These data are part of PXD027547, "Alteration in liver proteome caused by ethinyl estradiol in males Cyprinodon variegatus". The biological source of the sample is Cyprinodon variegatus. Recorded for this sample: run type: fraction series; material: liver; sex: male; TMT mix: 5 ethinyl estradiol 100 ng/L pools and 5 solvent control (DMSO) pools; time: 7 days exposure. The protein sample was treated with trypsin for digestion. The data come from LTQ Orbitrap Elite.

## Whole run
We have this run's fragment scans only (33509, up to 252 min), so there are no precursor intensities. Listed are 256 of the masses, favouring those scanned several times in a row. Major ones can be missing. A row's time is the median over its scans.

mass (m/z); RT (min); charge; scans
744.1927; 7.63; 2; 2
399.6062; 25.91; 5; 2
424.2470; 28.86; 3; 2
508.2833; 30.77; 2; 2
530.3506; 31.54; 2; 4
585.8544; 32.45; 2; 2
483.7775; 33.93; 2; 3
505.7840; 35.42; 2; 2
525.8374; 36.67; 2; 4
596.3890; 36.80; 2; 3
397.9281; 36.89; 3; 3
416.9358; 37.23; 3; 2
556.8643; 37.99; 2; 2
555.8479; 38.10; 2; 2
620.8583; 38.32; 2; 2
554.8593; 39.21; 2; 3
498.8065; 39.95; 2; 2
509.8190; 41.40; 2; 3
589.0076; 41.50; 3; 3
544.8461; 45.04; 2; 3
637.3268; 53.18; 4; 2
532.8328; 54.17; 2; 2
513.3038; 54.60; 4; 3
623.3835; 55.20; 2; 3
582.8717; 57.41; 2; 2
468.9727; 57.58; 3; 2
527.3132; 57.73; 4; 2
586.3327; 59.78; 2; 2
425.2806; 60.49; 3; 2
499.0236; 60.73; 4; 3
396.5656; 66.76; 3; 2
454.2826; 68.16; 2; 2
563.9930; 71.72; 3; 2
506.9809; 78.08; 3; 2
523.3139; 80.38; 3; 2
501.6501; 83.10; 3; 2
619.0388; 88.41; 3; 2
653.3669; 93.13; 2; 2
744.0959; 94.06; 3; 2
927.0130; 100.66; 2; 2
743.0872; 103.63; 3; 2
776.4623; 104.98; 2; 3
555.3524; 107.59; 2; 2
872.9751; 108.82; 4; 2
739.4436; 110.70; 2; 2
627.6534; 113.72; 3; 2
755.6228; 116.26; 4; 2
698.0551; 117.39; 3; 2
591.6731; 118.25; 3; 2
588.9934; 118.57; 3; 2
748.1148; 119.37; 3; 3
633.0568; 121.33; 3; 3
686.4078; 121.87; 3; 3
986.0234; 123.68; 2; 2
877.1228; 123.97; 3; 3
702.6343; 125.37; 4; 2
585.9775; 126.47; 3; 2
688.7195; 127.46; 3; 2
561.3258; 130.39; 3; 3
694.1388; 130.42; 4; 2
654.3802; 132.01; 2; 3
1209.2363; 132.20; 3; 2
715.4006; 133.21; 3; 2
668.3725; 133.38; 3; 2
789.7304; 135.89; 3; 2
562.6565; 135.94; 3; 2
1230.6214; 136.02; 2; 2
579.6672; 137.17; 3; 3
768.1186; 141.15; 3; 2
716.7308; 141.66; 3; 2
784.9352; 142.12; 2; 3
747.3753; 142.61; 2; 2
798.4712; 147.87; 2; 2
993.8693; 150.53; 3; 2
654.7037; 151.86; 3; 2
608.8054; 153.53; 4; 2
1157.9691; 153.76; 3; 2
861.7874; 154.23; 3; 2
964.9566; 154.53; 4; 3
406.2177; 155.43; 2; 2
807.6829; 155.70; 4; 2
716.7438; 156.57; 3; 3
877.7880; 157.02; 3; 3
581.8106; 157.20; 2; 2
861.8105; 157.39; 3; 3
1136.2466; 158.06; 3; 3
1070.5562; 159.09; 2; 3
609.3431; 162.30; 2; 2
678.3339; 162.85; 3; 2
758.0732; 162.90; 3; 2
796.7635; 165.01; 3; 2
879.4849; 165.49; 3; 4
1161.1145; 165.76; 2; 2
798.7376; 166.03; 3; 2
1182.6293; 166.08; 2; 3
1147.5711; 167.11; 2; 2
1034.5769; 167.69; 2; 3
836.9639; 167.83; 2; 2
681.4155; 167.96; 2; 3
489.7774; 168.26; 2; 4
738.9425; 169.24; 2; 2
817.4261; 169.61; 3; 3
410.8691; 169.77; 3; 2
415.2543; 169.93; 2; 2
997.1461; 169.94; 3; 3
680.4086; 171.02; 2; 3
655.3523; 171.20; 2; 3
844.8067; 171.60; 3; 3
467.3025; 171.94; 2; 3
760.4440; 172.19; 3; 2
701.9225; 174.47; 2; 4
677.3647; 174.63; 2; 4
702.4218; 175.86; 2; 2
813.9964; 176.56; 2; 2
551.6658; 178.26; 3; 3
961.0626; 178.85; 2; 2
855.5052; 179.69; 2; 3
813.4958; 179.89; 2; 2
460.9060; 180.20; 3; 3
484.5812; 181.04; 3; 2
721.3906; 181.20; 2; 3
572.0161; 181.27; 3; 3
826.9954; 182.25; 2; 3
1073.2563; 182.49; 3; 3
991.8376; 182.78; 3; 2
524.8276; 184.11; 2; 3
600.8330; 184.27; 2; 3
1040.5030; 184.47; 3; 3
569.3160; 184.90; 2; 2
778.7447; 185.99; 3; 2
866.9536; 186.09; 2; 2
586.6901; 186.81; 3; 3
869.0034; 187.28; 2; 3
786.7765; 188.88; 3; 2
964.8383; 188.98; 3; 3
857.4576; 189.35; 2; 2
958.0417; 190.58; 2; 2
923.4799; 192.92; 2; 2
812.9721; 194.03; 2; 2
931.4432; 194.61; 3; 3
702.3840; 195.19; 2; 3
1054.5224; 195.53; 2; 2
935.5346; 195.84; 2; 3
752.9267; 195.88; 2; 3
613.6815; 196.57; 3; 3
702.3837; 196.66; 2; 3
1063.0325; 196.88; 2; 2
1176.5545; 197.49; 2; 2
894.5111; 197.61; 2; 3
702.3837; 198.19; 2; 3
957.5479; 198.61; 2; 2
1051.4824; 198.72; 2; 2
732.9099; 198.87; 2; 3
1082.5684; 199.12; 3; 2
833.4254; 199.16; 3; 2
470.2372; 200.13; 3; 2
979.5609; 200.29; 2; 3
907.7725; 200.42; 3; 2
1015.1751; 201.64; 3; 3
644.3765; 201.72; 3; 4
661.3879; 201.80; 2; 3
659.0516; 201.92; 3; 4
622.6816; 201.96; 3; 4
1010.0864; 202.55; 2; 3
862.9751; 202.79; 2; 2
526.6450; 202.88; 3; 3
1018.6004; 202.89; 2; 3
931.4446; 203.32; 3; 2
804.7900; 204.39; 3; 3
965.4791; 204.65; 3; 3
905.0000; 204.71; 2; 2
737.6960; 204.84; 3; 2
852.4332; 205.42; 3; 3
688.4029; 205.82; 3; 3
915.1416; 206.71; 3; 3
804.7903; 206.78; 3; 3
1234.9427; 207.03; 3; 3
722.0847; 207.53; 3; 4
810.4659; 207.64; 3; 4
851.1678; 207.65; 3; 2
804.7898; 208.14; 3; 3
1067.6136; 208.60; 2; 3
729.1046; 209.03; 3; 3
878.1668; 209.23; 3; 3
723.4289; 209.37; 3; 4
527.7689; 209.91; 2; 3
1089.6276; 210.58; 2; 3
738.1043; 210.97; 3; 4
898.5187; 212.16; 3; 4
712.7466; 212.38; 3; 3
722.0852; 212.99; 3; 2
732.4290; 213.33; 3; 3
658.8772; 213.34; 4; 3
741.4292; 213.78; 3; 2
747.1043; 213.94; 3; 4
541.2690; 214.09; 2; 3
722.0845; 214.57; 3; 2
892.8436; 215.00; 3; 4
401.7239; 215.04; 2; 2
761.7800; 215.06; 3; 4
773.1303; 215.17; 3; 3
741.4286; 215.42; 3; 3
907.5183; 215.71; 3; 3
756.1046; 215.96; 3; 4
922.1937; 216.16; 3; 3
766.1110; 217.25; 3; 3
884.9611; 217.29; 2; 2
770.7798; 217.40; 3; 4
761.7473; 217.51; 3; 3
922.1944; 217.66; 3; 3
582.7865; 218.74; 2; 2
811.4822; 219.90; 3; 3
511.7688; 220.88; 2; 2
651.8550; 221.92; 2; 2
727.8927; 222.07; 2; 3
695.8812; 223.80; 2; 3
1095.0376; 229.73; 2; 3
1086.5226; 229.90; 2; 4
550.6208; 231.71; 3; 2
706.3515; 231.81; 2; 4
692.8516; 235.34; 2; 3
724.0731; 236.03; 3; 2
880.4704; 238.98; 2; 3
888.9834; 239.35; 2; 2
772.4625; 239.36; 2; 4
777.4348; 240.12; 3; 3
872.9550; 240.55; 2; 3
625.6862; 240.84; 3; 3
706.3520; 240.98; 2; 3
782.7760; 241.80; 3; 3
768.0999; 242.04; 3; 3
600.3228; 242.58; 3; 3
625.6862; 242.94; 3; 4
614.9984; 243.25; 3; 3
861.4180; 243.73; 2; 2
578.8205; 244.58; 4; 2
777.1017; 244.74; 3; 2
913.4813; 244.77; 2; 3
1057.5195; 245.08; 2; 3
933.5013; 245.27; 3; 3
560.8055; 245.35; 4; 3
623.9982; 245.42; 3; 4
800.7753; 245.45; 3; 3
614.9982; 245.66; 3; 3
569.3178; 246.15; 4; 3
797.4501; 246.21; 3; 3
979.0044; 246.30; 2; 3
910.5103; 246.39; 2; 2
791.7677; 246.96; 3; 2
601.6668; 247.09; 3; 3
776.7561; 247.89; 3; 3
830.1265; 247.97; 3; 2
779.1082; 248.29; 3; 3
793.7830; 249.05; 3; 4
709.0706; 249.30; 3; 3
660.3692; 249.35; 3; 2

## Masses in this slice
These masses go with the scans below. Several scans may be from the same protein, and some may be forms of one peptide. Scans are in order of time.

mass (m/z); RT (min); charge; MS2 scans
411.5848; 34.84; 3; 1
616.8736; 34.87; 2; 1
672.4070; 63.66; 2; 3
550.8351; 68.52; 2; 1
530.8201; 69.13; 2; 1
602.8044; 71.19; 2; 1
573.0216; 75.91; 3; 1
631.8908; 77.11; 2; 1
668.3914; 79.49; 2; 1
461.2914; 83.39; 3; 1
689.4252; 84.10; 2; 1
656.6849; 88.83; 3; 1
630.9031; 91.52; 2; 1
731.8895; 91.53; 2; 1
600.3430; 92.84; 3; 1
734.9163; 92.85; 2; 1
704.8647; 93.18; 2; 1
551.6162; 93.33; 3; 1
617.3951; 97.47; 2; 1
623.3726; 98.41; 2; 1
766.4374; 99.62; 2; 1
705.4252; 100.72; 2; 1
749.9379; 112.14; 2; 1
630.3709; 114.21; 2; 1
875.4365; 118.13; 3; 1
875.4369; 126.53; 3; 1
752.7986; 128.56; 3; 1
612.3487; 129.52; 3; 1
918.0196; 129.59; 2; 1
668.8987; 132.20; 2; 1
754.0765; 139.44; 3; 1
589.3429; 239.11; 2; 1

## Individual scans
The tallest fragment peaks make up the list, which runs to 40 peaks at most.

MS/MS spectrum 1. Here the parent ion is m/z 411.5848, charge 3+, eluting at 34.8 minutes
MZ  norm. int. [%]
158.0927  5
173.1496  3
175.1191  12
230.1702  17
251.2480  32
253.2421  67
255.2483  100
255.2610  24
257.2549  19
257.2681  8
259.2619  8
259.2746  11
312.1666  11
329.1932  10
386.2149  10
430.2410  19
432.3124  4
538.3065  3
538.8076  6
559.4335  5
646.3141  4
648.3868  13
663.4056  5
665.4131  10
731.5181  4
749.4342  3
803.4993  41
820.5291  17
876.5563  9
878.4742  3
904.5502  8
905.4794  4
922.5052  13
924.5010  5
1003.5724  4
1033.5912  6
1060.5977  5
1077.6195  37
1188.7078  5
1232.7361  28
Hits:
1. (+229.16)-K(+229.16)TDTPGR, 0.99
Source protein: Zgc:153704 (A0A3Q2G183)
Explained peaks:
175.1191  y1 +R
329.1932  y3 +PG
430.2410  y4 +T
646.3141  y6 +TD
803.4993  b3 +(+229.16)-K(+229.16)TD
904.5502  b4 +T
158.0927  y1-17
312.1666  y3-17
559.4335  a1
876.5563  a4
1232.7361  precursor
230.1702  intact tag

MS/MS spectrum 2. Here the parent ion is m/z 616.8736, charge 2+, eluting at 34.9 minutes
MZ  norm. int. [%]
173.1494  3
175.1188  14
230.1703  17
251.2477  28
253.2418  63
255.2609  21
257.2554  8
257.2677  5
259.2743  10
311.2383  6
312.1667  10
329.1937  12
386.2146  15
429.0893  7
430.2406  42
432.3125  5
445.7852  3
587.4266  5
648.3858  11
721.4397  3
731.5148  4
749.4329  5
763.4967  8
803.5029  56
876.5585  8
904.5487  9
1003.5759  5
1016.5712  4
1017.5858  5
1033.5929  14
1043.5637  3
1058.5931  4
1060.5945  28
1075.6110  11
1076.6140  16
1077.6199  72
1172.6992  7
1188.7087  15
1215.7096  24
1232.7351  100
The same neutral mass as scan 1, at another charge and at about the same time. Recurring here: that scan's b3, b4, y1, y3 and y4.
Hits:
1. (+229.16)-K(+229.16)TDTPGR, 0.95
Source protein: Zgc:153704 (A0A3Q2G183)
Explained peaks:
175.1188  y1 +R
329.1937  y3 +PG
430.2406  y4 +T
587.4266  b1 +(+229.16)-K(+229.16)
803.5029  b3 +TD
904.5487  b4 +T
312.1667  y3-17
876.5585  a4
1232.7351  precursor
230.1703  intact tag

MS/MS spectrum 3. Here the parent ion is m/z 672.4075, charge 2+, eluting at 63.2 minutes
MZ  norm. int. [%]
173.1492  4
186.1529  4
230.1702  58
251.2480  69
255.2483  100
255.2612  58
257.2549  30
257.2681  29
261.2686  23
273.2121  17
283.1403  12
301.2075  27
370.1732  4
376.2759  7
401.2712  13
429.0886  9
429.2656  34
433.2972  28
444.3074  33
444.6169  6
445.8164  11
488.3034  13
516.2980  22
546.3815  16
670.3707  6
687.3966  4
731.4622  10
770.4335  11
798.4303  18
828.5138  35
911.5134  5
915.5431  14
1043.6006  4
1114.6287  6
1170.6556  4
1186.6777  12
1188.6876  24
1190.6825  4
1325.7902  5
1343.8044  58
Hits:
1. (+229.16)-AQSPGQIGK(+229.16), 0.99
Source protein: PROP1-like PPR domain-containing protein (A0A3Q2E421)
Explained peaks:
376.2759  y1 +K(+229.16)
433.2972  y2 +G
546.3815  y3 +I
731.4622  y5 +GQ
828.5138  y6 +P
915.5431  y7 +S
1043.6006  y8 +Q
301.2075  b1 +(+229.16)-A
429.2656  b2 +Q
516.2980  b3 +S
670.3707  b5 +PG
798.4303  b6 +Q
911.5134  b7 +I
273.2121  a1
401.2712  a2
488.3034  a3
770.4335  a6
1343.8044  precursor
283.1403  internal PGQ
370.1732  internal QSPG
230.1702  intact tag

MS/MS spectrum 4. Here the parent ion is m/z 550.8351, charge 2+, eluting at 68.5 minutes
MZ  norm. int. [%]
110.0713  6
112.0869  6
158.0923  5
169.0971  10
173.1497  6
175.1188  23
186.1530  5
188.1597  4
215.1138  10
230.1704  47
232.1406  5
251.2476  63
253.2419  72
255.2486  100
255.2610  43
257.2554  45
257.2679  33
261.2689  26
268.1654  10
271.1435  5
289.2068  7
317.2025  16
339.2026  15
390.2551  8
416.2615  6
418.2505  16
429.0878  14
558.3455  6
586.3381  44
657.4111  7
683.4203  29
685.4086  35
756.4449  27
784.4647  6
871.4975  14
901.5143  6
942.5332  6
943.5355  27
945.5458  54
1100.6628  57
Hits:
1. (+229.16)-STPAVAIGR, 0.99
Source protein: Enoyl-CoA hydratase domain-containing protein 3, mitochondrial (A0A3Q2DQE2)
Explained peaks:
175.1188  y1 +R
232.1406  y2 +G
416.2615  y4 +AI
683.4203  y7 +PAV
784.4647  y8 +T
317.2025  b1 +(+229.16)-S
418.2505  b2 +T
586.3381  b4 +PA
685.4086  b5 +V
756.4449  b6 +A
158.0923  y1-17
215.1138  y2-17
289.2068  a1
390.2551  a2
558.3455  a4
657.4111  a5
1100.6628  precursor
268.1654  internal PAV
339.2026  internal PAVA
112.0869  R-17 immonium
230.1704  intact tag

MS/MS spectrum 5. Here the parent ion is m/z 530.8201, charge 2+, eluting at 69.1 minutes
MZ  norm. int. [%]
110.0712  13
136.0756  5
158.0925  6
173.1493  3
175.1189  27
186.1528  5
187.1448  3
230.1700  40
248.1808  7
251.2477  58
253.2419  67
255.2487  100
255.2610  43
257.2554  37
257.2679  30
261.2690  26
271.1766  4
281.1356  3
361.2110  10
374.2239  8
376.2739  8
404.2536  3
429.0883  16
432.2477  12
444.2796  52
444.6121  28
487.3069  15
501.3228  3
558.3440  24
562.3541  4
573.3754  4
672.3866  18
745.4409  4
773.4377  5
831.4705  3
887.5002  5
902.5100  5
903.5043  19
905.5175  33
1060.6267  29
Hits:
1. (+229.16)-GSLANTLR, 0.90
Source protein: long-chain-fatty-acid--CoA ligase (A0A3Q2E8K7)
Explained peaks:
175.1189  y1 +R
374.2239  b2 +(+229.16)-GS
487.3069  b3 +L
558.3440  b4 +A
672.3866  b5 +N
773.4377  b6 +T
158.0925  y1-17
271.1766  y2-17
745.4409  a6
1060.6267  precursor
230.1700  intact tag

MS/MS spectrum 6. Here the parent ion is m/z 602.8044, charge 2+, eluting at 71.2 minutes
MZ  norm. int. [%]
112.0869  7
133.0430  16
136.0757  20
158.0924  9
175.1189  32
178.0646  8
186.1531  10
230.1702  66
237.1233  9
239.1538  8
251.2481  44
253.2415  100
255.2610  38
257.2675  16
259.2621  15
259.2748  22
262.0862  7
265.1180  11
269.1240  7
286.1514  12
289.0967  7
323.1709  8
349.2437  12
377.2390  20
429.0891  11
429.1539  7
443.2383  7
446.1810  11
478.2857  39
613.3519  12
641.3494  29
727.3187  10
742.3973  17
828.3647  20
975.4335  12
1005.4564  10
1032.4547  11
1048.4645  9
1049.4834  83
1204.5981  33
Hits:
1. (+229.16)-FTYTC(+57.02)QR, 0.99
Source protein: Zgc:153704 (A0A3Q2G183)
Explained peaks:
175.1189  y1 +R
727.3187  y5
828.3647  y6 +T
377.2390  b1 +(+229.16)-F
478.2857  b2 +T
641.3494  b3 +Y
742.3973  b4 +T
158.0924  y1-17
286.1514  y2-17
446.1810  y3-17
349.2437  a1
613.3519  a3
1204.5981  precursor
112.0869  R-17 immonium
133.0430  C(cam) immonium
136.0757  Y immonium
230.1702  intact tag

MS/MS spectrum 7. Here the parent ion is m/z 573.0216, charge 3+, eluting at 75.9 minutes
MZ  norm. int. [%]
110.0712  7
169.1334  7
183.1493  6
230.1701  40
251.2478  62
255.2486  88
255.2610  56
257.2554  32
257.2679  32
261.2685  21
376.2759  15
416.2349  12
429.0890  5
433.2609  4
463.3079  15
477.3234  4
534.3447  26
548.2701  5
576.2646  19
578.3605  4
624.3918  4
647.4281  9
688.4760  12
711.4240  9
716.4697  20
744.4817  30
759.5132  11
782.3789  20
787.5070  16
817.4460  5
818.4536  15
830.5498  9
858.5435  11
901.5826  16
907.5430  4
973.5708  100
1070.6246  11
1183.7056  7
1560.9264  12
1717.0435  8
Hits:
1. (+229.16)-K(+229.16)EAADPLASK(+229.16), 0.99
Source protein: Coatomer subunit beta (A0A3Q2DQT9)
Explained peaks:
376.2759  y1 +K(+229.16)
463.3079  y2 +S
534.3447  y3 +A
647.4281  y4 +L
744.4817  y5 +P
716.4697  b2 +(+229.16)-K(+229.16)E
787.5070  b3 +A
858.5435  b4 +A
973.5708  b5 +D
1070.6246  b6 +P
1183.7056  b7 +L
688.4760  a2
759.5132  a3
830.5498  a4
1717.0435  precursor
230.1701  intact tag

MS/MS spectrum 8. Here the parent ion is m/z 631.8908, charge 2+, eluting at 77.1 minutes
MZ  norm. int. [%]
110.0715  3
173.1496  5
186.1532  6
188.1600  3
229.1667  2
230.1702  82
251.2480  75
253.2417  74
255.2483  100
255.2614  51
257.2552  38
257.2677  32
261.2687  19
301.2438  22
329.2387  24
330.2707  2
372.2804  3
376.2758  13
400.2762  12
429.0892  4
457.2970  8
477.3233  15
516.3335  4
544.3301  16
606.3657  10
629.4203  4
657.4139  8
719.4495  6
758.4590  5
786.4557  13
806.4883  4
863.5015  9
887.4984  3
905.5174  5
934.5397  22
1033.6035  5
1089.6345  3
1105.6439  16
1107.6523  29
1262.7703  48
Hits:
1. (+229.16)-VAGSLETK(+229.16), 0.99
Source protein: Non-selective voltage-gated ion channel VDAC2 (A0A3Q2FYY3)
Explained peaks:
376.2758  y1 +K(+229.16)
477.3233  y2 +T
606.3657  y3 +E
719.4495  y4 +L
806.4883  y5 +S
863.5015  y6 +G
934.5397  y7 +A
329.2387  b1 +(+229.16)-V
400.2762  b2 +A
457.2970  b3 +G
544.3301  b4 +S
657.4139  b5 +L
786.4557  b6 +E
887.4984  b7 +T
301.2438  a1
372.2804  a2
516.3335  a4
629.4203  a5
758.4590  a6
1262.7703  precursor
230.1702  intact tag

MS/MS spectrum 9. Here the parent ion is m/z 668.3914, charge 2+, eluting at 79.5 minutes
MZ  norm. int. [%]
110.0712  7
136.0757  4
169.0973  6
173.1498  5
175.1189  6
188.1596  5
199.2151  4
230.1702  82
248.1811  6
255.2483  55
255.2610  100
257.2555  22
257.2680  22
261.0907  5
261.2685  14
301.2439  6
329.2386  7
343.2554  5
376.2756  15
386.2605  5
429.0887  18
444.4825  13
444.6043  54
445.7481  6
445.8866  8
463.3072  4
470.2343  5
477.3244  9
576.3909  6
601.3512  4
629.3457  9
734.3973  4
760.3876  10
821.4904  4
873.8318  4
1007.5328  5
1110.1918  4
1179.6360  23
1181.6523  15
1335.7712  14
Hits:
1. (+229.16)-VGNEMVTK(+229.16), 0.90
Source protein: Myosin heavy chain, fast skeletal muscle-like (A0A3Q2CWJ4)
Explained peaks:
376.2756  y1 +K(+229.16)
477.3244  y2 +T
576.3909  y3 +V
1007.5328  y7
329.2386  b1 +(+229.16)-V
386.2605  b2 +G
629.3457  b4 +NE
760.3876  b5 +M
301.2439  a1
601.3512  a4
1335.7712  precursor
230.1702  intact tag

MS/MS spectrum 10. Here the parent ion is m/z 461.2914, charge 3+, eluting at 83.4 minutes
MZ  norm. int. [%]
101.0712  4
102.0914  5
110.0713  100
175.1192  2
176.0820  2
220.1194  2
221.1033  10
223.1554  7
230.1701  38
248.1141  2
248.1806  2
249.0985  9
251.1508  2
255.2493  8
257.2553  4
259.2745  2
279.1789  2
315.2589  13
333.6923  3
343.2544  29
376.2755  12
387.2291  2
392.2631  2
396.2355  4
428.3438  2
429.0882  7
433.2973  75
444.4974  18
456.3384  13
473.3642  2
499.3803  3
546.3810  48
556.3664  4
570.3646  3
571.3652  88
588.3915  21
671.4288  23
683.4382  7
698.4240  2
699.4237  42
Hits:
1. (+229.16)-LIDQHLGK(+229.16), 0.99
Source protein: Myosin heavy chain, fast skeletal muscle-like (A0A3Q2CWJ4)
Explained peaks:
376.2755  y1 +K(+229.16)
433.2973  y2 +G
546.3810  y3 +L
683.4382  y4 +H
343.2544  b1 +(+229.16)-L
456.3384  b2 +I
571.3652  b3 +D
699.4237  b4 +Q
315.2589  a1
428.3438  a2
671.4288  a4
223.1554  internal HL-28
251.1508  internal HL
101.0712  Q immonium
110.0713  H immonium
230.1701  intact tag

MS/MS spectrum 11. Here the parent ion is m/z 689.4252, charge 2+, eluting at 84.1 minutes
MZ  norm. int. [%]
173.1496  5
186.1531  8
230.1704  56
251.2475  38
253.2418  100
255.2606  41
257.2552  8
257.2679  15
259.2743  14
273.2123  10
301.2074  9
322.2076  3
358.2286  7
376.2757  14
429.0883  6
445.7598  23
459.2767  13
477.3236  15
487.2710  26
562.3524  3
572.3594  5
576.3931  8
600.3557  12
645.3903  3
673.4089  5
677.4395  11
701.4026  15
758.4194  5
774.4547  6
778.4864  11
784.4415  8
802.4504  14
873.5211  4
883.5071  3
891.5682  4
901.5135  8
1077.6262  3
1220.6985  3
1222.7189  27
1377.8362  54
Hits:
1. (+229.16)-AGELTTVTK(+229.16), 0.99
Source protein: Zgc:153704 (A0A3Q2G183)
Explained peaks:
376.2757  y1 +K(+229.16)
477.3236  y2 +T
576.3931  y3 +V
677.4395  y4 +T
778.4864  y5 +T
891.5682  y6 +L
1077.6262  y8 +GE
301.2074  b1 +(+229.16)-A
358.2286  b2 +G
487.2710  b3 +E
600.3557  b4 +L
701.4026  b5 +T
802.4504  b6 +T
901.5135  b7 +V
784.4415  b6-18
883.5071  b7-18
273.2123  a1
459.2767  a3
572.3594  a4
673.4089  a5
774.4547  a6
873.5211  a7
1377.8362  precursor
230.1704  intact tag

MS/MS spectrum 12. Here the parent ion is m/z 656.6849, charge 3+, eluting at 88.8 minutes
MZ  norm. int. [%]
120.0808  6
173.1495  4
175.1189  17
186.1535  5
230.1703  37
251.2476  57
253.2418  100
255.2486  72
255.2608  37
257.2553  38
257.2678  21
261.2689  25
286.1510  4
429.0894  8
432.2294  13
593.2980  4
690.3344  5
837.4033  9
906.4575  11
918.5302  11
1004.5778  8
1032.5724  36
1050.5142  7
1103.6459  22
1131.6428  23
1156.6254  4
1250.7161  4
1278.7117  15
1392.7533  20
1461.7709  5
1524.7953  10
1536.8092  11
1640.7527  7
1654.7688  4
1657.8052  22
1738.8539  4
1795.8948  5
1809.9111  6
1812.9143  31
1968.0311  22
Hits:
1. (+229.16)-SDK(+229.16)ENVFNC(+57.02)IQR, 0.99
Source protein: Glutathione S-transferase 3, mitochondrial (A0A3Q2DCQ5)
Explained peaks:
175.1189  y1 +R
690.3344  y5
837.4033  y6 +F
1050.5142  y8 +NV
1536.8092  y10 +K(+229.16)E
432.2294  b2 +(+229.16)-SD
918.5302  b4 +K(+229.16)E
1032.5724  b5 +N
1131.6428  b6 +V
1278.7117  b7 +F
1392.7533  b8 +N
286.1510  y2-17
1004.5778  a5
1103.6459  a6
1250.7161  a7
1968.0311  precursor
120.0808  F immonium
230.1703  intact tag

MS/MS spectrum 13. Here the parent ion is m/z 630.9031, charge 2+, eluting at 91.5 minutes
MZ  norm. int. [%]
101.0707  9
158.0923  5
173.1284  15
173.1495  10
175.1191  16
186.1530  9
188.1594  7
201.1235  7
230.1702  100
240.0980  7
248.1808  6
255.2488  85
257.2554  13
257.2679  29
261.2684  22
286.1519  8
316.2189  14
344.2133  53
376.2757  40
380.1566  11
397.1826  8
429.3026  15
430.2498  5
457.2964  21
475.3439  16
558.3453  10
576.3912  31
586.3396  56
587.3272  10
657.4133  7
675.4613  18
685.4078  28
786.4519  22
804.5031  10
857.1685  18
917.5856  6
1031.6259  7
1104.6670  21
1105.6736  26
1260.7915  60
Hits:
1. (+229.16)-NLEVTVK(+229.16), 0.99
Source protein: Myosin heavy chain, fast skeletal muscle-like (A0A3Q2CWJ4)
Explained peaks:
376.2757  y1 +K(+229.16)
475.3439  y2 +V
576.3912  y3 +T
675.4613  y4 +V
804.5031  y5 +E
917.5856  y6 +L
344.2133  b1 +(+229.16)-N
457.2964  b2 +L
586.3396  b3 +E
685.4078  b4 +V
786.4519  b5 +T
316.2189  a1
429.3026  a2
558.3453  a3
657.4133  a4
1260.7915  precursor
230.1702  intact tag

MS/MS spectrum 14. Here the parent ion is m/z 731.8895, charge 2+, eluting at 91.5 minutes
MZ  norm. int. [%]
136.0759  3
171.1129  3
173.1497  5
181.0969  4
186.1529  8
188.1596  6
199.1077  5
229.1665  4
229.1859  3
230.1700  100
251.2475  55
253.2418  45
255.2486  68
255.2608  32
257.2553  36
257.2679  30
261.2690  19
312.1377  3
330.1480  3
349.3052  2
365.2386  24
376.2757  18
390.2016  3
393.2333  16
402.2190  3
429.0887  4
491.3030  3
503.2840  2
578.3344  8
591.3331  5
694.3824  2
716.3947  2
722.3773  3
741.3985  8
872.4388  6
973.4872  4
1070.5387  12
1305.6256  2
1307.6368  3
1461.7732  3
Hits:
1. (+229.16)-YPTMYSDK(+229.16), 0.99
Source protein: Glutathione S-transferase 3, mitochondrial (A0A3Q2DCQ5)
Explained peaks:
376.2757  y1 +K(+229.16)
491.3030  y2 +D
578.3344  y3 +S
741.3985  y4 +Y
872.4388  y5 +M
973.4872  y6 +T
1070.5387  y7 +P
393.2333  b1 +(+229.16)-Y
591.3331  b3 +PT
722.3773  b4 +M
365.2386  a1
694.3824  a4
136.0759  Y immonium
230.1700  intact tag

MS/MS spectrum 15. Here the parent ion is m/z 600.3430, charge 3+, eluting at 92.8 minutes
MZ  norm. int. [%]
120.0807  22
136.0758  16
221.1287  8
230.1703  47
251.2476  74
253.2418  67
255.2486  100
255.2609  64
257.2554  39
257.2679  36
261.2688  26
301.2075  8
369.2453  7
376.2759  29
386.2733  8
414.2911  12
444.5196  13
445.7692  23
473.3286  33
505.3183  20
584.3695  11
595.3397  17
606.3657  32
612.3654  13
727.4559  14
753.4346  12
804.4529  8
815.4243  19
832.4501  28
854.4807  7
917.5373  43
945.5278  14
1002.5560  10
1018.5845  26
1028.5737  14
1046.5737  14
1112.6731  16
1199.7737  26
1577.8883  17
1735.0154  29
Hits:
1. (+229.16)-RPEYGLTFTEK(+229.16), 0.99
Source protein: Non-selective voltage-gated ion channel VDAC2 (A0A3Q2FYY3)
Explained peaks:
376.2759  y1 +K(+229.16)
505.3183  y2 +E
606.3657  y3 +T
753.4346  y4 +F
854.4807  y5 +T
386.2733  b1 +(+229.16)-R
612.3654  b3 +PE
832.4501  b5 +YG
945.5278  b6 +L
1046.5737  b7 +T
595.3397  b3-17
815.4243  b5-17
1028.5737  b7-18
584.3695  a3
804.4529  a5
917.5373  a6
1018.5845  a7
120.0807  F immonium
136.0758  Y immonium
230.1703  intact tag

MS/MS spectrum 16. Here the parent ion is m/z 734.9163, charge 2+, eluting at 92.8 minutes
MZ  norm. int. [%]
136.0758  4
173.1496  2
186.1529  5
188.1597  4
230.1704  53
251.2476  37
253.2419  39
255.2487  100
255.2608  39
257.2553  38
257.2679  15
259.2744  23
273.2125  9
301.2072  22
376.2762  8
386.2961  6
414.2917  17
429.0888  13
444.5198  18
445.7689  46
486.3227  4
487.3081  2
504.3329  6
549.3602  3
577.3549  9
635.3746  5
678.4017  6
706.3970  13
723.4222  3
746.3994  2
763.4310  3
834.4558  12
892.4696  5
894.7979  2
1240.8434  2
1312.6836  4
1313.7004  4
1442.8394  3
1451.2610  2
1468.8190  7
Hits:
1. (+229.16)-ALYEQMQK(+229.16), 0.99
Source protein: PROP1-like PPR domain-containing protein (A0A3Q2E421)
Explained peaks:
376.2762  y1 +K(+229.16)
504.3329  y2 +Q
635.3746  y3 +M
763.4310  y4 +Q
892.4696  y5 +E
301.2072  b1 +(+229.16)-A
414.2917  b2 +L
577.3549  b3 +Y
706.3970  b4 +E
834.4558  b5 +Q
486.3227  y2-18
487.3081  y2-17
746.3994  y4-17
273.2125  a1
386.2961  a2
549.3602  a3
678.4017  a4
1468.8190  precursor
136.0758  Y immonium
230.1704  intact tag

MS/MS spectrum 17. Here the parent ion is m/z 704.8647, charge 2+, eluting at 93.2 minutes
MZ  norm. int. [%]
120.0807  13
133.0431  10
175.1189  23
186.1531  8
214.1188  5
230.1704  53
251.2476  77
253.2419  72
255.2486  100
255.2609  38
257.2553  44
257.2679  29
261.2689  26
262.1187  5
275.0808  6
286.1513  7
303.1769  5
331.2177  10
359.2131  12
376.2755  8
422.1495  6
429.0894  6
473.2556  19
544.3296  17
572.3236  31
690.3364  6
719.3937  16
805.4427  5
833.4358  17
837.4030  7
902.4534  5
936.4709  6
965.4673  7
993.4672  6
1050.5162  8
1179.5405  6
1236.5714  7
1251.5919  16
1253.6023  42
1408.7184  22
Relative to scan 12, the neutral mass is about 559.32 Da lighter. Recurring here: that scan's y1, y5, y6 and y8. Shifted by that mass: that scan's b4 to 359.2131 (b1 here), b5 to 473.2556 (b2 here), b6 to 572.3236 (b3 here), b7 to 719.3937 (b4 here), b8 to 833.4358 (b5 here).
Hits:
1. (+229.16)-ENVFNC(+57.02)IQR, 0.99
Source protein: Glutathione S-transferase 3, mitochondrial (A0A3Q2DCQ5)
Explained peaks:
175.1189  y1 +R
303.1769  y2 +Q
690.3364  y5 +NC(+57.02)I
837.4030  y6 +F
936.4709  y7 +V
1050.5162  y8 +N
359.2131  b1 +(+229.16)-E
473.2556  b2 +N
572.3236  b3 +V
719.3937  b4 +F
833.4358  b5 +N
993.4672  b6 +C(+57.02)
286.1513  y2-17
331.2177  a1
544.3296  a3
805.4427  a5
965.4673  a6
1408.7184  precursor
422.1495  internal FNC(+57.02)
120.0807  F immonium
133.0431  C(cam) immonium
230.1704  intact tag

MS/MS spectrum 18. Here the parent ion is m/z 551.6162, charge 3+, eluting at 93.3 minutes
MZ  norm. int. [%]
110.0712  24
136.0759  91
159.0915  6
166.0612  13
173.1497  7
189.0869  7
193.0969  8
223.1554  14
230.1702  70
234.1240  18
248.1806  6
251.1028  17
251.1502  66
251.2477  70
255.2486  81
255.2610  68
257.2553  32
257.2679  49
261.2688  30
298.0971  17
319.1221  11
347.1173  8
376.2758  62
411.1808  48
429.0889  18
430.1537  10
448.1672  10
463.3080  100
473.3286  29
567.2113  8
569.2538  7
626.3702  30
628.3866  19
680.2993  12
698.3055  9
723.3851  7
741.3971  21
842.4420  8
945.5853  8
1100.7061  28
Hits:
1. LHC(+57.02)WTLTDYSK(+229.16), 0.99
Source protein: glycogenin glucosyltransferase (A0A3Q2G089)
Explained peaks:
376.2758  y1 +K(+229.16)
463.3080  y2 +S
626.3702  y3 +Y
741.3971  y4 +D
842.4420  y5 +T
251.1502  b2 +LH
411.1808  b3 +C(+57.02)
698.3055  b5 +WT
723.3851  y4-18
680.2993  b5-18
223.1554  a2
251.1028  internal YS
298.0971  internal HC(+57.02)
319.1221  internal C(+57.02)W-28
347.1173  internal C(+57.02)W
430.1537  internal C(+57.02)WT-18
448.1672  internal C(+57.02)WT
110.0712  H immonium
136.0759  Y immonium
159.0915  W immonium
230.1702  intact tag

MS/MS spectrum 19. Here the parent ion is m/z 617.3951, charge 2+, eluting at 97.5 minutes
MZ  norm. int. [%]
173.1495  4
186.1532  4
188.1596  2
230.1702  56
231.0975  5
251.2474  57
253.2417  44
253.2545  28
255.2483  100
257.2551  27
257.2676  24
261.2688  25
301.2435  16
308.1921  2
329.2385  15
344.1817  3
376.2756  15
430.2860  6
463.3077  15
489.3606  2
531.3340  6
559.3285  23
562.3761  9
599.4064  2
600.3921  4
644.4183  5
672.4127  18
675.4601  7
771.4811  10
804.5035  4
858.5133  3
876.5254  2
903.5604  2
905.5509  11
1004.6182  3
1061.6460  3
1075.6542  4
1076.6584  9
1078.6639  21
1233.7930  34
Hits:
1. (+229.16)-VTELVSK(+229.16), 0.99
Source protein: Cytidine deaminase (A0A3Q2GE13)
Explained peaks:
376.2756  y1 +K(+229.16)
463.3077  y2 +S
562.3761  y3 +V
675.4601  y4 +L
804.5035  y5 +E
905.5509  y6 +T
329.2385  b1 +(+229.16)-V
430.2860  b2 +T
559.3285  b3 +E
672.4127  b4 +L
771.4811  b5 +V
858.5133  b6 +S
301.2435  a1
531.3340  a3
644.4183  a4
344.1817  internal TEL
230.1702  intact tag

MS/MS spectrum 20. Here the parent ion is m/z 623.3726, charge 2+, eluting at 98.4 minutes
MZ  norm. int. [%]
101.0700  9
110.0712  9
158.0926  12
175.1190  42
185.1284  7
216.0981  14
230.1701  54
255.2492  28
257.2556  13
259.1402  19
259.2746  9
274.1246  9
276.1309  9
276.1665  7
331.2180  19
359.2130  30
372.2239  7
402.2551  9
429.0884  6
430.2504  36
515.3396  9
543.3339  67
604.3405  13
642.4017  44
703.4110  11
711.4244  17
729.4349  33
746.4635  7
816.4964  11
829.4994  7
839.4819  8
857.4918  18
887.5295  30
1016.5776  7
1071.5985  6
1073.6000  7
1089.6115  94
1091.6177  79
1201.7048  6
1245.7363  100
Hits:
1. (+229.16)-EALVSQLTR, 0.99
Source protein: Myosin heavy chain, fast skeletal muscle-like (A0A3Q2CWJ4)
Explained peaks:
175.1190  y1 +R
276.1665  y2 +T
604.3405  y5 +SQL
703.4110  y6 +V
816.4964  y7 +L
887.5295  y8 +A
359.2130  b1 +(+229.16)-E
430.2504  b2 +A
543.3339  b3 +L
642.4017  b4 +V
729.4349  b5 +S
857.4918  b6 +Q
158.0926  y1-17
259.1402  y2-17
372.2239  y3-17
711.4244  b5-18
839.4819  b6-18
331.2180  a1
402.2551  a2
515.3396  a3
829.4994  a6
1245.7363  precursor
185.1284  internal AL
216.0981  internal SQ
101.0700  Q immonium
230.1701  intact tag

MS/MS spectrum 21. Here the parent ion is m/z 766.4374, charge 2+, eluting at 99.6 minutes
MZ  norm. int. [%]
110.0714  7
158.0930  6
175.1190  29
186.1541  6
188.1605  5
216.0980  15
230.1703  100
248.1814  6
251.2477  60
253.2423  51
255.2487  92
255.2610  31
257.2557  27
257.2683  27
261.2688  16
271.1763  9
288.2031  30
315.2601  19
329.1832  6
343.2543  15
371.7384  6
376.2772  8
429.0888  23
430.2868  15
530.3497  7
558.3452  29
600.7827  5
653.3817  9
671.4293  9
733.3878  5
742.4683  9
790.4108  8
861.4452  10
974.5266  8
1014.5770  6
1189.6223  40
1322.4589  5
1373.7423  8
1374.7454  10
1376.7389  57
Hits:
1. (+229.16)-ISQLAGSGATELR, 0.99
Source protein: 26S proteasome non-ATPase regulatory subunit 5 (A0A3Q2D2M4)
Explained peaks:
175.1190  y1 +R
288.2031  y2 +L
733.3878  y7
790.4108  y8 +G
861.4452  y9 +A
974.5266  y10 +L
1189.6223  y12 +SQ
343.2543  b1 +(+229.16)-I
430.2868  b2 +S
558.3452  b3 +Q
671.4293  b4 +L
742.4683  b5 +A
1014.5770  b9
158.0930  y1-17
271.1763  y2-17
315.2601  a1
530.3497  a3
216.0980  internal AGS
329.1832  internal SQL
230.1703  intact tag

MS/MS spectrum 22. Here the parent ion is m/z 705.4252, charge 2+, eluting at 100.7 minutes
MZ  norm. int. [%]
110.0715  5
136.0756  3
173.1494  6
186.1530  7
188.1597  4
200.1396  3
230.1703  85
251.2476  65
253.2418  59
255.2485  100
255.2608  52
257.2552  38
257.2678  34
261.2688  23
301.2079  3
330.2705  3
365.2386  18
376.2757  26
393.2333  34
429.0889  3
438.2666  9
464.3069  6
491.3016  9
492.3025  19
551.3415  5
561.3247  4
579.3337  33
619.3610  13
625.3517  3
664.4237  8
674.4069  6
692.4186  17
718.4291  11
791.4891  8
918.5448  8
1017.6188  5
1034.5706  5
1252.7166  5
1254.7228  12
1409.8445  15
Hits:
1. (+229.16)-YVSIVQDK(+229.16), 0.99
Source protein: Coatomer subunit beta (A0A3Q2DQT9)
Explained peaks:
376.2757  y1 +K(+229.16)
491.3016  y2 +D
619.3610  y3 +Q
718.4291  y4 +V
918.5448  y6 +SI
1017.6188  y7 +V
393.2333  b1 +(+229.16)-Y
492.3025  b2 +V
579.3337  b3 +S
692.4186  b4 +I
791.4891  b5 +V
1034.5706  b7 +QD
561.3247  b3-18
674.4069  b4-18
365.2386  a1
464.3069  a2
551.3415  a3
664.4237  a4
1409.8445  precursor
136.0756  Y immonium
230.1703  intact tag

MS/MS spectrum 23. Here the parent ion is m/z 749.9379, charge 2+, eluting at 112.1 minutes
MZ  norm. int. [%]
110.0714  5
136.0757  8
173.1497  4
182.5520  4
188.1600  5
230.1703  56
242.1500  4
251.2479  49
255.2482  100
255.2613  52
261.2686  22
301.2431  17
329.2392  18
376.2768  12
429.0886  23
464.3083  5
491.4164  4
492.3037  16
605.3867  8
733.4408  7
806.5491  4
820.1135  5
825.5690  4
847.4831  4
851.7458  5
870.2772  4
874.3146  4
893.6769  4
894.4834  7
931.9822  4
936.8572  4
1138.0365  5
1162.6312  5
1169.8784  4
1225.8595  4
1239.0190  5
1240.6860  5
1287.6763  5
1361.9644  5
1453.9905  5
Hits:
1. (+229.16)-VYLQNEFK(+229.16), 0.99
Source protein: PROP1-like PPR domain-containing protein (A0A3Q2E421)
Explained peaks:
376.2768  y1 +K(+229.16)
894.4834  y5
329.2392  b1 +(+229.16)-V
492.3037  b2 +Y
605.3867  b3 +L
733.4408  b4 +Q
847.4831  b5 +N
301.2431  a1
464.3083  a2
136.0757  Y immonium
230.1703  intact tag

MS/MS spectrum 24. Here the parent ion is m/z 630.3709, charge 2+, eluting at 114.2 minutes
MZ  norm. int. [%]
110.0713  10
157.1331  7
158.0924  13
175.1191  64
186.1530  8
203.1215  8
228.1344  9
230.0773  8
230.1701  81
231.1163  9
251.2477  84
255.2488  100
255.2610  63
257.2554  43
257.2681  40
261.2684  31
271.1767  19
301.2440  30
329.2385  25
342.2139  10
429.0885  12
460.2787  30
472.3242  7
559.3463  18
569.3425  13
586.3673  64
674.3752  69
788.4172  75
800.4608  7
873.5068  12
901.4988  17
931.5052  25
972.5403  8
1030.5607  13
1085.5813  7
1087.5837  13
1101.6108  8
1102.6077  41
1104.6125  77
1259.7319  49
Hits:
1. (+229.16)-VMVDNLALR, 0.99
Source protein: Enoyl-CoA hydratase domain-containing protein 3, mitochondrial (A0A3Q2DQE2)
Explained peaks:
175.1191  y1 +R
472.3242  y4 +LAL
586.3673  y5 +N
800.4608  y7 +VD
931.5052  y8 +M
329.2385  b1 +(+229.16)-V
460.2787  b2 +M
559.3463  b3 +V
674.3752  b4 +D
788.4172  b5 +N
901.4988  b6 +L
972.5403  b7 +A
158.0924  y1-17
271.1767  y2-17
342.2139  y3-17
569.3425  y5-17
301.2440  a1
873.5068  a6
1259.7319  precursor
203.1215  internal MV-28
228.1344  internal NL
230.0773  internal DN
231.1163  internal MV
230.1701  intact tag

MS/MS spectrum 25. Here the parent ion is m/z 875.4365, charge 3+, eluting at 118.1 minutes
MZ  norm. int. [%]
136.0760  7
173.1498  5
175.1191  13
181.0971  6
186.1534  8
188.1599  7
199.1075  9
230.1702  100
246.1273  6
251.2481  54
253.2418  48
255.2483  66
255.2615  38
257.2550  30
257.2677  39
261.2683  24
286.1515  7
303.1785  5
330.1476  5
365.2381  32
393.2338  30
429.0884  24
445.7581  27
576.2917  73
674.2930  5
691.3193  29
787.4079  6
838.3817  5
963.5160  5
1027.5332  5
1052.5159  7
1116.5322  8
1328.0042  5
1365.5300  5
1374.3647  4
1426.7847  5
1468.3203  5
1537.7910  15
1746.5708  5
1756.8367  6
Hits:
1. (+229.16)-YPTMYSDK(+229.16)ENVFN(+0.98)C(+57.02)IQR, 0.99
Source protein: Glutathione S-transferase 3, mitochondrial (A0A3Q2DCQ5)
Explained peaks:
175.1191  y1 +R
303.1785  y2 +Q
576.2917  y4 +C(+57.02)I
691.3193  y5 +N(+0.98)
838.3817  y6 +F
1537.7910  y10
1116.5322  y16(2+)
393.2338  b1 +(+229.16)-Y
787.4079  b9(2+)
286.1515  y2-17
674.2930  y5-17
365.2381  a1
330.1476  internal PTM
136.0760  Y immonium
230.1702  intact tag

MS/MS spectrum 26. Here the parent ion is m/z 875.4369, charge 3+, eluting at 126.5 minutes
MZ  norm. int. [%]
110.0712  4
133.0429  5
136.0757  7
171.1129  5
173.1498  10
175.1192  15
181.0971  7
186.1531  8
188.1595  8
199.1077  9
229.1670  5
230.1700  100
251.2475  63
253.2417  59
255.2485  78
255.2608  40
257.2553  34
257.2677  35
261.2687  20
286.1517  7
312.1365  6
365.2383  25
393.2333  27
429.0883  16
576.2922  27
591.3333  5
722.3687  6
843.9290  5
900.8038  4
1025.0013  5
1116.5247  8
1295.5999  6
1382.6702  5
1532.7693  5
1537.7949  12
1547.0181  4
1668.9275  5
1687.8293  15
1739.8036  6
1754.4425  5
Same precursor as scan 25, but 8 min later. Shared peaks include scan 25's b1, y1, y4, y10 and y16(2+).
Hits:
1. (+229.16)-YPTMYSDK(+229.16)ENVFN(+0.98)C(+57.02)IQR, 0.80
2. another sequence or form, 0.20
Source protein: Glutathione S-transferase 3, mitochondrial (A0A3Q2DCQ5), if the peptide is right
Explained peaks:
175.1192  y1 +R
576.2922  y4 +C(+57.02)IQ
1537.7949  y10
1116.5247  y16(2+)
393.2333  b1 +(+229.16)-Y
591.3333  b3 +PT
722.3687  b4 +M
1687.8293  b10
1025.0013  b13(2+) +VFN(+0.98)
286.1517  y2-17
365.2383  a1
133.0429  C(cam) immonium
136.0757  Y immonium
230.1700  intact tag

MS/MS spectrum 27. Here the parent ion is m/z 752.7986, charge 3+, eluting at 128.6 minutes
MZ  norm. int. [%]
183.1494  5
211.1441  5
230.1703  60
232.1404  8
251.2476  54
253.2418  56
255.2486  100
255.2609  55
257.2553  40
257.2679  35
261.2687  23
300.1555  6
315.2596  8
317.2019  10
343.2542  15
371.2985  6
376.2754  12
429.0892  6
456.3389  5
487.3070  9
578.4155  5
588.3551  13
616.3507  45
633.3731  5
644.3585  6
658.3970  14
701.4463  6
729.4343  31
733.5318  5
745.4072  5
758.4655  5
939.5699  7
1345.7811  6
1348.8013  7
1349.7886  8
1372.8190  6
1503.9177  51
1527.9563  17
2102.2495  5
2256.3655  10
Hits:
1. (+229.16)-SLGEIPIVENEIK(+229.16)K(+229.16), 0.99
Source protein: Coatomer subunit beta (A0A3Q2DQT9)
Explained peaks:
376.2754  y1 +K(+229.16)
733.5318  y2 +K(+229.16)
1527.9563  y9
317.2019  b1 +(+229.16)-S
487.3070  b3 +LG
616.3507  b4 +E
729.4343  b5 +I
939.5699  b7 +PI
588.3551  a4
2256.3655  precursor
230.1703  intact tag

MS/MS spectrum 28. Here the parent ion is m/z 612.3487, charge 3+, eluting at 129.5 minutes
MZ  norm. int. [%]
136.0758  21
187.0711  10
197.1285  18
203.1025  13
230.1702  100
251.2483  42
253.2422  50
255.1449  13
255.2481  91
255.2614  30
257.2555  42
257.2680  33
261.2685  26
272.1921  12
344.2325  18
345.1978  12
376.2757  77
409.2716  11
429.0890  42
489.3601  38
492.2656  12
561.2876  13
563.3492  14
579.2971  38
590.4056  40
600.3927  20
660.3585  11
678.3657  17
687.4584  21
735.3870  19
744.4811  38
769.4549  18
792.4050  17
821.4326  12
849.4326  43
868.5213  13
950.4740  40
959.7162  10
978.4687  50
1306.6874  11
Hits:
1. (+229.16)-DFSVGGGELGPTLK(+229.16), 0.99
Source protein: long-chain-fatty-acid--CoA ligase (A0A3Q2E8K7)
Explained peaks:
376.2757  y1 +K(+229.16)
489.3601  y2 +L
590.4056  y3 +T
687.4584  y4 +P
344.2325  y4(2+)
744.4811  y5 +G
345.1978  b1 +(+229.16)-D
492.2656  b2 +F
579.2971  b3 +S
678.3657  b4 +V
735.3870  b5 +G
792.4050  b6 +G
849.4326  b7 +G
978.4687  b8 +E
561.2876  b3-18
660.3585  b4-18
821.4326  a7
950.4740  a8
187.0711  internal GE
230.1702  intact tag

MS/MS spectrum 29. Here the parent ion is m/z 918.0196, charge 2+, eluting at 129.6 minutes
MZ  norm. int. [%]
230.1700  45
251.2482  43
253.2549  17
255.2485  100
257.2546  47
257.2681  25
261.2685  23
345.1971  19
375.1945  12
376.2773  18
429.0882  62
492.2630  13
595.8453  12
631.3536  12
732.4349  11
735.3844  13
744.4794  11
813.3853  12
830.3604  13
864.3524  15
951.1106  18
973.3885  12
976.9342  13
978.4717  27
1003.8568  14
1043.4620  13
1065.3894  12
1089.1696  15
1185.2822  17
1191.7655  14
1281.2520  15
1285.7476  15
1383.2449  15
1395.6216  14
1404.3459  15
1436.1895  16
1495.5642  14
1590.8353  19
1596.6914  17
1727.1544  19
Same neutral mass as scan 28, at another charge and at about the same time. Shared peaks include scan 28's b1, b2, b5, b8, y1 and y5.
Hits:
1. (+229.16)-DFSVGGGELGPTLK(+229.16), 0.90
Source protein: long-chain-fatty-acid--CoA ligase (A0A3Q2E8K7)
Explained peaks:
376.2773  y1 +K(+229.16)
744.4794  y5
345.1971  b1 +(+229.16)-D
492.2630  b2 +F
735.3844  b5 +SVG
978.4717  b8 +GGE
230.1700  intact tag

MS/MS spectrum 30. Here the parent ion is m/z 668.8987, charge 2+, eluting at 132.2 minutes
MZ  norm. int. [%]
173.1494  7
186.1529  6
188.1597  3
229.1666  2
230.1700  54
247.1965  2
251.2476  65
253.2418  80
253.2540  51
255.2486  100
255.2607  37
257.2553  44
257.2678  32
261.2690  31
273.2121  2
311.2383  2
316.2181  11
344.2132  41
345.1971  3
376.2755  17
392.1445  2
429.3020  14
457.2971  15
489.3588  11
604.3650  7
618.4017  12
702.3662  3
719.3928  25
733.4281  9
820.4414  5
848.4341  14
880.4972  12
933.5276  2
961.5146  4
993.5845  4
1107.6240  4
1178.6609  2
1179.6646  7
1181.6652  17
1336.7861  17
Hits:
1. (+229.16)-NIFDELK(+229.16), 0.99
Source protein: glycogenin glucosyltransferase (A0A3Q2G089)
Explained peaks:
376.2755  y1 +K(+229.16)
489.3588  y2 +L
618.4017  y3 +E
733.4281  y4 +D
880.4972  y5 +F
993.5845  y6 +I
344.2132  b1 +(+229.16)-N
457.2971  b2 +I
604.3650  b3 +F
719.3928  b4 +D
848.4341  b5 +E
961.5146  b6 +L
702.3662  b4-17
316.2181  a1
429.3020  a2
820.4414  a5
933.5276  a6
1336.7861  precursor
392.1445  internal FDE
230.1700  intact tag

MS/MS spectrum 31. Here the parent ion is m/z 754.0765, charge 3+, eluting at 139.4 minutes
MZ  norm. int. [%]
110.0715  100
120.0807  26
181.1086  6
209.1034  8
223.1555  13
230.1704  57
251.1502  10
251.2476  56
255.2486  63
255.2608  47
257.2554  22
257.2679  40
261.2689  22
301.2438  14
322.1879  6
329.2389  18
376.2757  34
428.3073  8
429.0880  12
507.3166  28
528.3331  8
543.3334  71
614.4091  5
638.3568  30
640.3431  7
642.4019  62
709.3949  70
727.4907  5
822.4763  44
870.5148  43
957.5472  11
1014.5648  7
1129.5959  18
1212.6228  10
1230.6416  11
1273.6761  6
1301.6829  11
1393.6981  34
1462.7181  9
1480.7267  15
Hits:
1. (+229.16)-VVDVLDSGDTAHLAMMK(+229.16), 0.99
Source protein: glycogenin glucosyltransferase (A0A3Q2G089)
Explained peaks:
376.2757  y1 +K(+229.16)
507.3166  y2 +M
638.3568  y3 +M
709.3949  y4 +A
822.4763  y5 +L
329.2389  b1 +(+229.16)-V
428.3073  b2 +V
543.3334  b3 +D
642.4019  b4 +V
870.5148  b6 +LD
957.5472  b7 +S
1014.5648  b8 +G
1129.5959  b9 +D
1230.6416  b10 +T
1301.6829  b11 +A
1212.6228  b10-18
301.2438  a1
614.4091  a4
1273.6761  a11
181.1086  internal AH-28
209.1034  internal AH
223.1555  internal HL-28
251.1502  internal HL
322.1879  internal AHL
110.0715  H immonium
230.1704  intact tag

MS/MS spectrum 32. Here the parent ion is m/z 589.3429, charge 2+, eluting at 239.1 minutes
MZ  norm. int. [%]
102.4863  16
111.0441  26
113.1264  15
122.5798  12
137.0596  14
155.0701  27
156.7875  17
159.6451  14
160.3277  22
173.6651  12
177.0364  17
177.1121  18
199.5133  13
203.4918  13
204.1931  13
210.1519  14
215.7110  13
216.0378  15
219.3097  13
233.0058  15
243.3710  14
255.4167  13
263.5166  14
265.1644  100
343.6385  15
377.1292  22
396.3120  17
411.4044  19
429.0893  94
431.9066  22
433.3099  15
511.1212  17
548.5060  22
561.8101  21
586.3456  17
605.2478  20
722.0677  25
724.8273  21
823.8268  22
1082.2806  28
Hits: unassigned

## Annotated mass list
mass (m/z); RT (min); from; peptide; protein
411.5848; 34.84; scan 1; (+229.16)-K(+229.16)TDTPGR; Zgc:153704 (A0A3Q2G183)
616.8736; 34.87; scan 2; (+229.16)-K(+229.16)TDTPGR; Zgc:153704 (A0A3Q2G183)
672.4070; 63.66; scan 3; (+229.16)-AQSPGQIGK(+229.16); PROP1-like PPR domain-containing protein (A0A3Q2E421)
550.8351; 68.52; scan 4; (+229.16)-STPAVAIGR; Enoyl-CoA hydratase domain-containing protein 3, mitochondrial (A0A3Q2DQE2)
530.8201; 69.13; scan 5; (+229.16)-GSLANTLR; long-chain-fatty-acid--CoA ligase (A0A3Q2E8K7)
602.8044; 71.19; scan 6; (+229.16)-FTYTC(+57.02)QR; Zgc:153704 (A0A3Q2G183)
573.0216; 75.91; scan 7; (+229.16)-K(+229.16)EAADPLASK(+229.16); Coatomer subunit beta (A0A3Q2DQT9)
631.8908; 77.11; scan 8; (+229.16)-VAGSLETK(+229.16); Non-selective voltage-gated ion channel VDAC2 (A0A3Q2FYY3)
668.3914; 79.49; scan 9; (+229.16)-VGNEMVTK(+229.16); Myosin heavy chain, fast skeletal muscle-like (A0A3Q2CWJ4)
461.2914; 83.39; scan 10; (+229.16)-LIDQHLGK(+229.16); Myosin heavy chain, fast skeletal muscle-like (A0A3Q2CWJ4)
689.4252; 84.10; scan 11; (+229.16)-AGELTTVTK(+229.16); Zgc:153704 (A0A3Q2G183)
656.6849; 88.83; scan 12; (+229.16)-SDK(+229.16)ENVFNC(+57.02)IQR; Glutathione S-transferase 3, mitochondrial (A0A3Q2DCQ5)
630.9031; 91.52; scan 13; (+229.16)-NLEVTVK(+229.16); Myosin heavy chain, fast skeletal muscle-like (A0A3Q2CWJ4)
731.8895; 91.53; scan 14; (+229.16)-YPTMYSDK(+229.16); Glutathione S-transferase 3, mitochondrial (A0A3Q2DCQ5)
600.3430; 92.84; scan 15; (+229.16)-RPEYGLTFTEK(+229.16); Non-selective voltage-gated ion channel VDAC2 (A0A3Q2FYY3)
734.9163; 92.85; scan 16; (+229.16)-ALYEQMQK(+229.16); PROP1-like PPR domain-containing protein (A0A3Q2E421)
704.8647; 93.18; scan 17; (+229.16)-ENVFNC(+57.02)IQR; Glutathione S-transferase 3, mitochondrial (A0A3Q2DCQ5)
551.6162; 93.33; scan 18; LHC(+57.02)WTLTDYSK(+229.16); glycogenin glucosyltransferase (A0A3Q2G089)
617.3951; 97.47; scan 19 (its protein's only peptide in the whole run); (+229.16)-VTELVSK(+229.16); Cytidine deaminase (A0A3Q2GE13) (rests on one peptide)
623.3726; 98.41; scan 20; (+229.16)-EALVSQLTR; Myosin heavy chain, fast skeletal muscle-like (A0A3Q2CWJ4)
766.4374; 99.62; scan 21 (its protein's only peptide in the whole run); (+229.16)-ISQLAGSGATELR; 26S proteasome non-ATPase regulatory subunit 5 (A0A3Q2D2M4) (rests on one peptide)
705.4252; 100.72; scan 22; (+229.16)-YVSIVQDK(+229.16); Coatomer subunit beta (A0A3Q2DQT9)
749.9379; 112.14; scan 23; (+229.16)-VYLQNEFK(+229.16); PROP1-like PPR domain-containing protein (A0A3Q2E421)
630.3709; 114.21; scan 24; (+229.16)-VMVDNLALR; Enoyl-CoA hydratase domain-containing protein 3, mitochondrial (A0A3Q2DQE2)
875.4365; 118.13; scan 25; (+229.16)-YPTMYSDK(+229.16)ENVFN(+0.98)C(+57.02)IQR; Glutathione S-transferase 3, mitochondrial (A0A3Q2DCQ5)
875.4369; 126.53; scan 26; (+229.16)-YPTMYSDK(+229.16)ENVFN(+0.98)C(+57.02)IQR (uncertain); Glutathione S-transferase 3, mitochondrial (A0A3Q2DCQ5), if the peptide is right
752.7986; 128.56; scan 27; (+229.16)-SLGEIPIVENEIK(+229.16)K(+229.16); Coatomer subunit beta (A0A3Q2DQT9)
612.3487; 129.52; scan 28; (+229.16)-DFSVGGGELGPTLK(+229.16); long-chain-fatty-acid--CoA ligase (A0A3Q2E8K7)
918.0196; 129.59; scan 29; (+229.16)-DFSVGGGELGPTLK(+229.16); long-chain-fatty-acid--CoA ligase (A0A3Q2E8K7)
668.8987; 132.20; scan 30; (+229.16)-NIFDELK(+229.16); glycogenin glucosyltransferase (A0A3Q2G089)
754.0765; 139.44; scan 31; (+229.16)-VVDVLDSGDTAHLAMMK(+229.16); glycogenin glucosyltransferase (A0A3Q2G089)
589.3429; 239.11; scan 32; not assigned; -

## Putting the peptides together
- Scans 1, 2, 6 and 11: 3 peptides of Zgc:153704 (A0A3Q2G183). These scans cover residues 139-152 and 179-187 of its 229 residues.
- Scans 3, 16 and 23: 3 peptides of PROP1-like PPR domain-containing protein (A0A3Q2E421). These scans cover residues 183-190, 1317-1325 and 1361-1368 of its 1421 residues.
- Scans 4 and 24: 2 peptides of Enoyl-CoA hydratase domain-containing protein 3, mitochondrial (A0A3Q2DQE2). These scans cover residues 172-180 and 261-269 of its 295 residues.
- Scans 5, 28 and 29: 2 peptides of long-chain-fatty-acid--CoA ligase (A0A3Q2E8K7). These scans cover residues 371-378 and 700-713 of its 738 residues.
- Scans 7, 22 and 27: 3 peptides of Coatomer subunit beta (A0A3Q2DQT9). These scans cover residues 482-495, 568-575 and 703-712 of its 953 residues.
- Scans 8 and 15: 2 peptides of Non-selective voltage-gated ion channel VDAC2 (A0A3Q2FYY3). These scans cover residues 54-61 and 64-74 of its 108 residues.
- Scans 9, 10, 13 and 20: 4 peptides of Myosin heavy chain, fast skeletal muscle-like (A0A3Q2CWJ4). These scans cover residues 402-409, 548-555, 1290-1298 and 1780-1786 of its 1927 residues.
- Scans 12, 14, 17 and 25: 4 peptides of Glutathione S-transferase 3, mitochondrial (A0A3Q2DCQ5). These scans cover residues 43-59 of its 140 residues. Scan 26 may belong here too.
- Scans 18, 30 and 31: 3 peptides of glycogenin glucosyltransferase (A0A3Q2G089). These scans cover residues 53-76 and 87-97 of its 337 residues.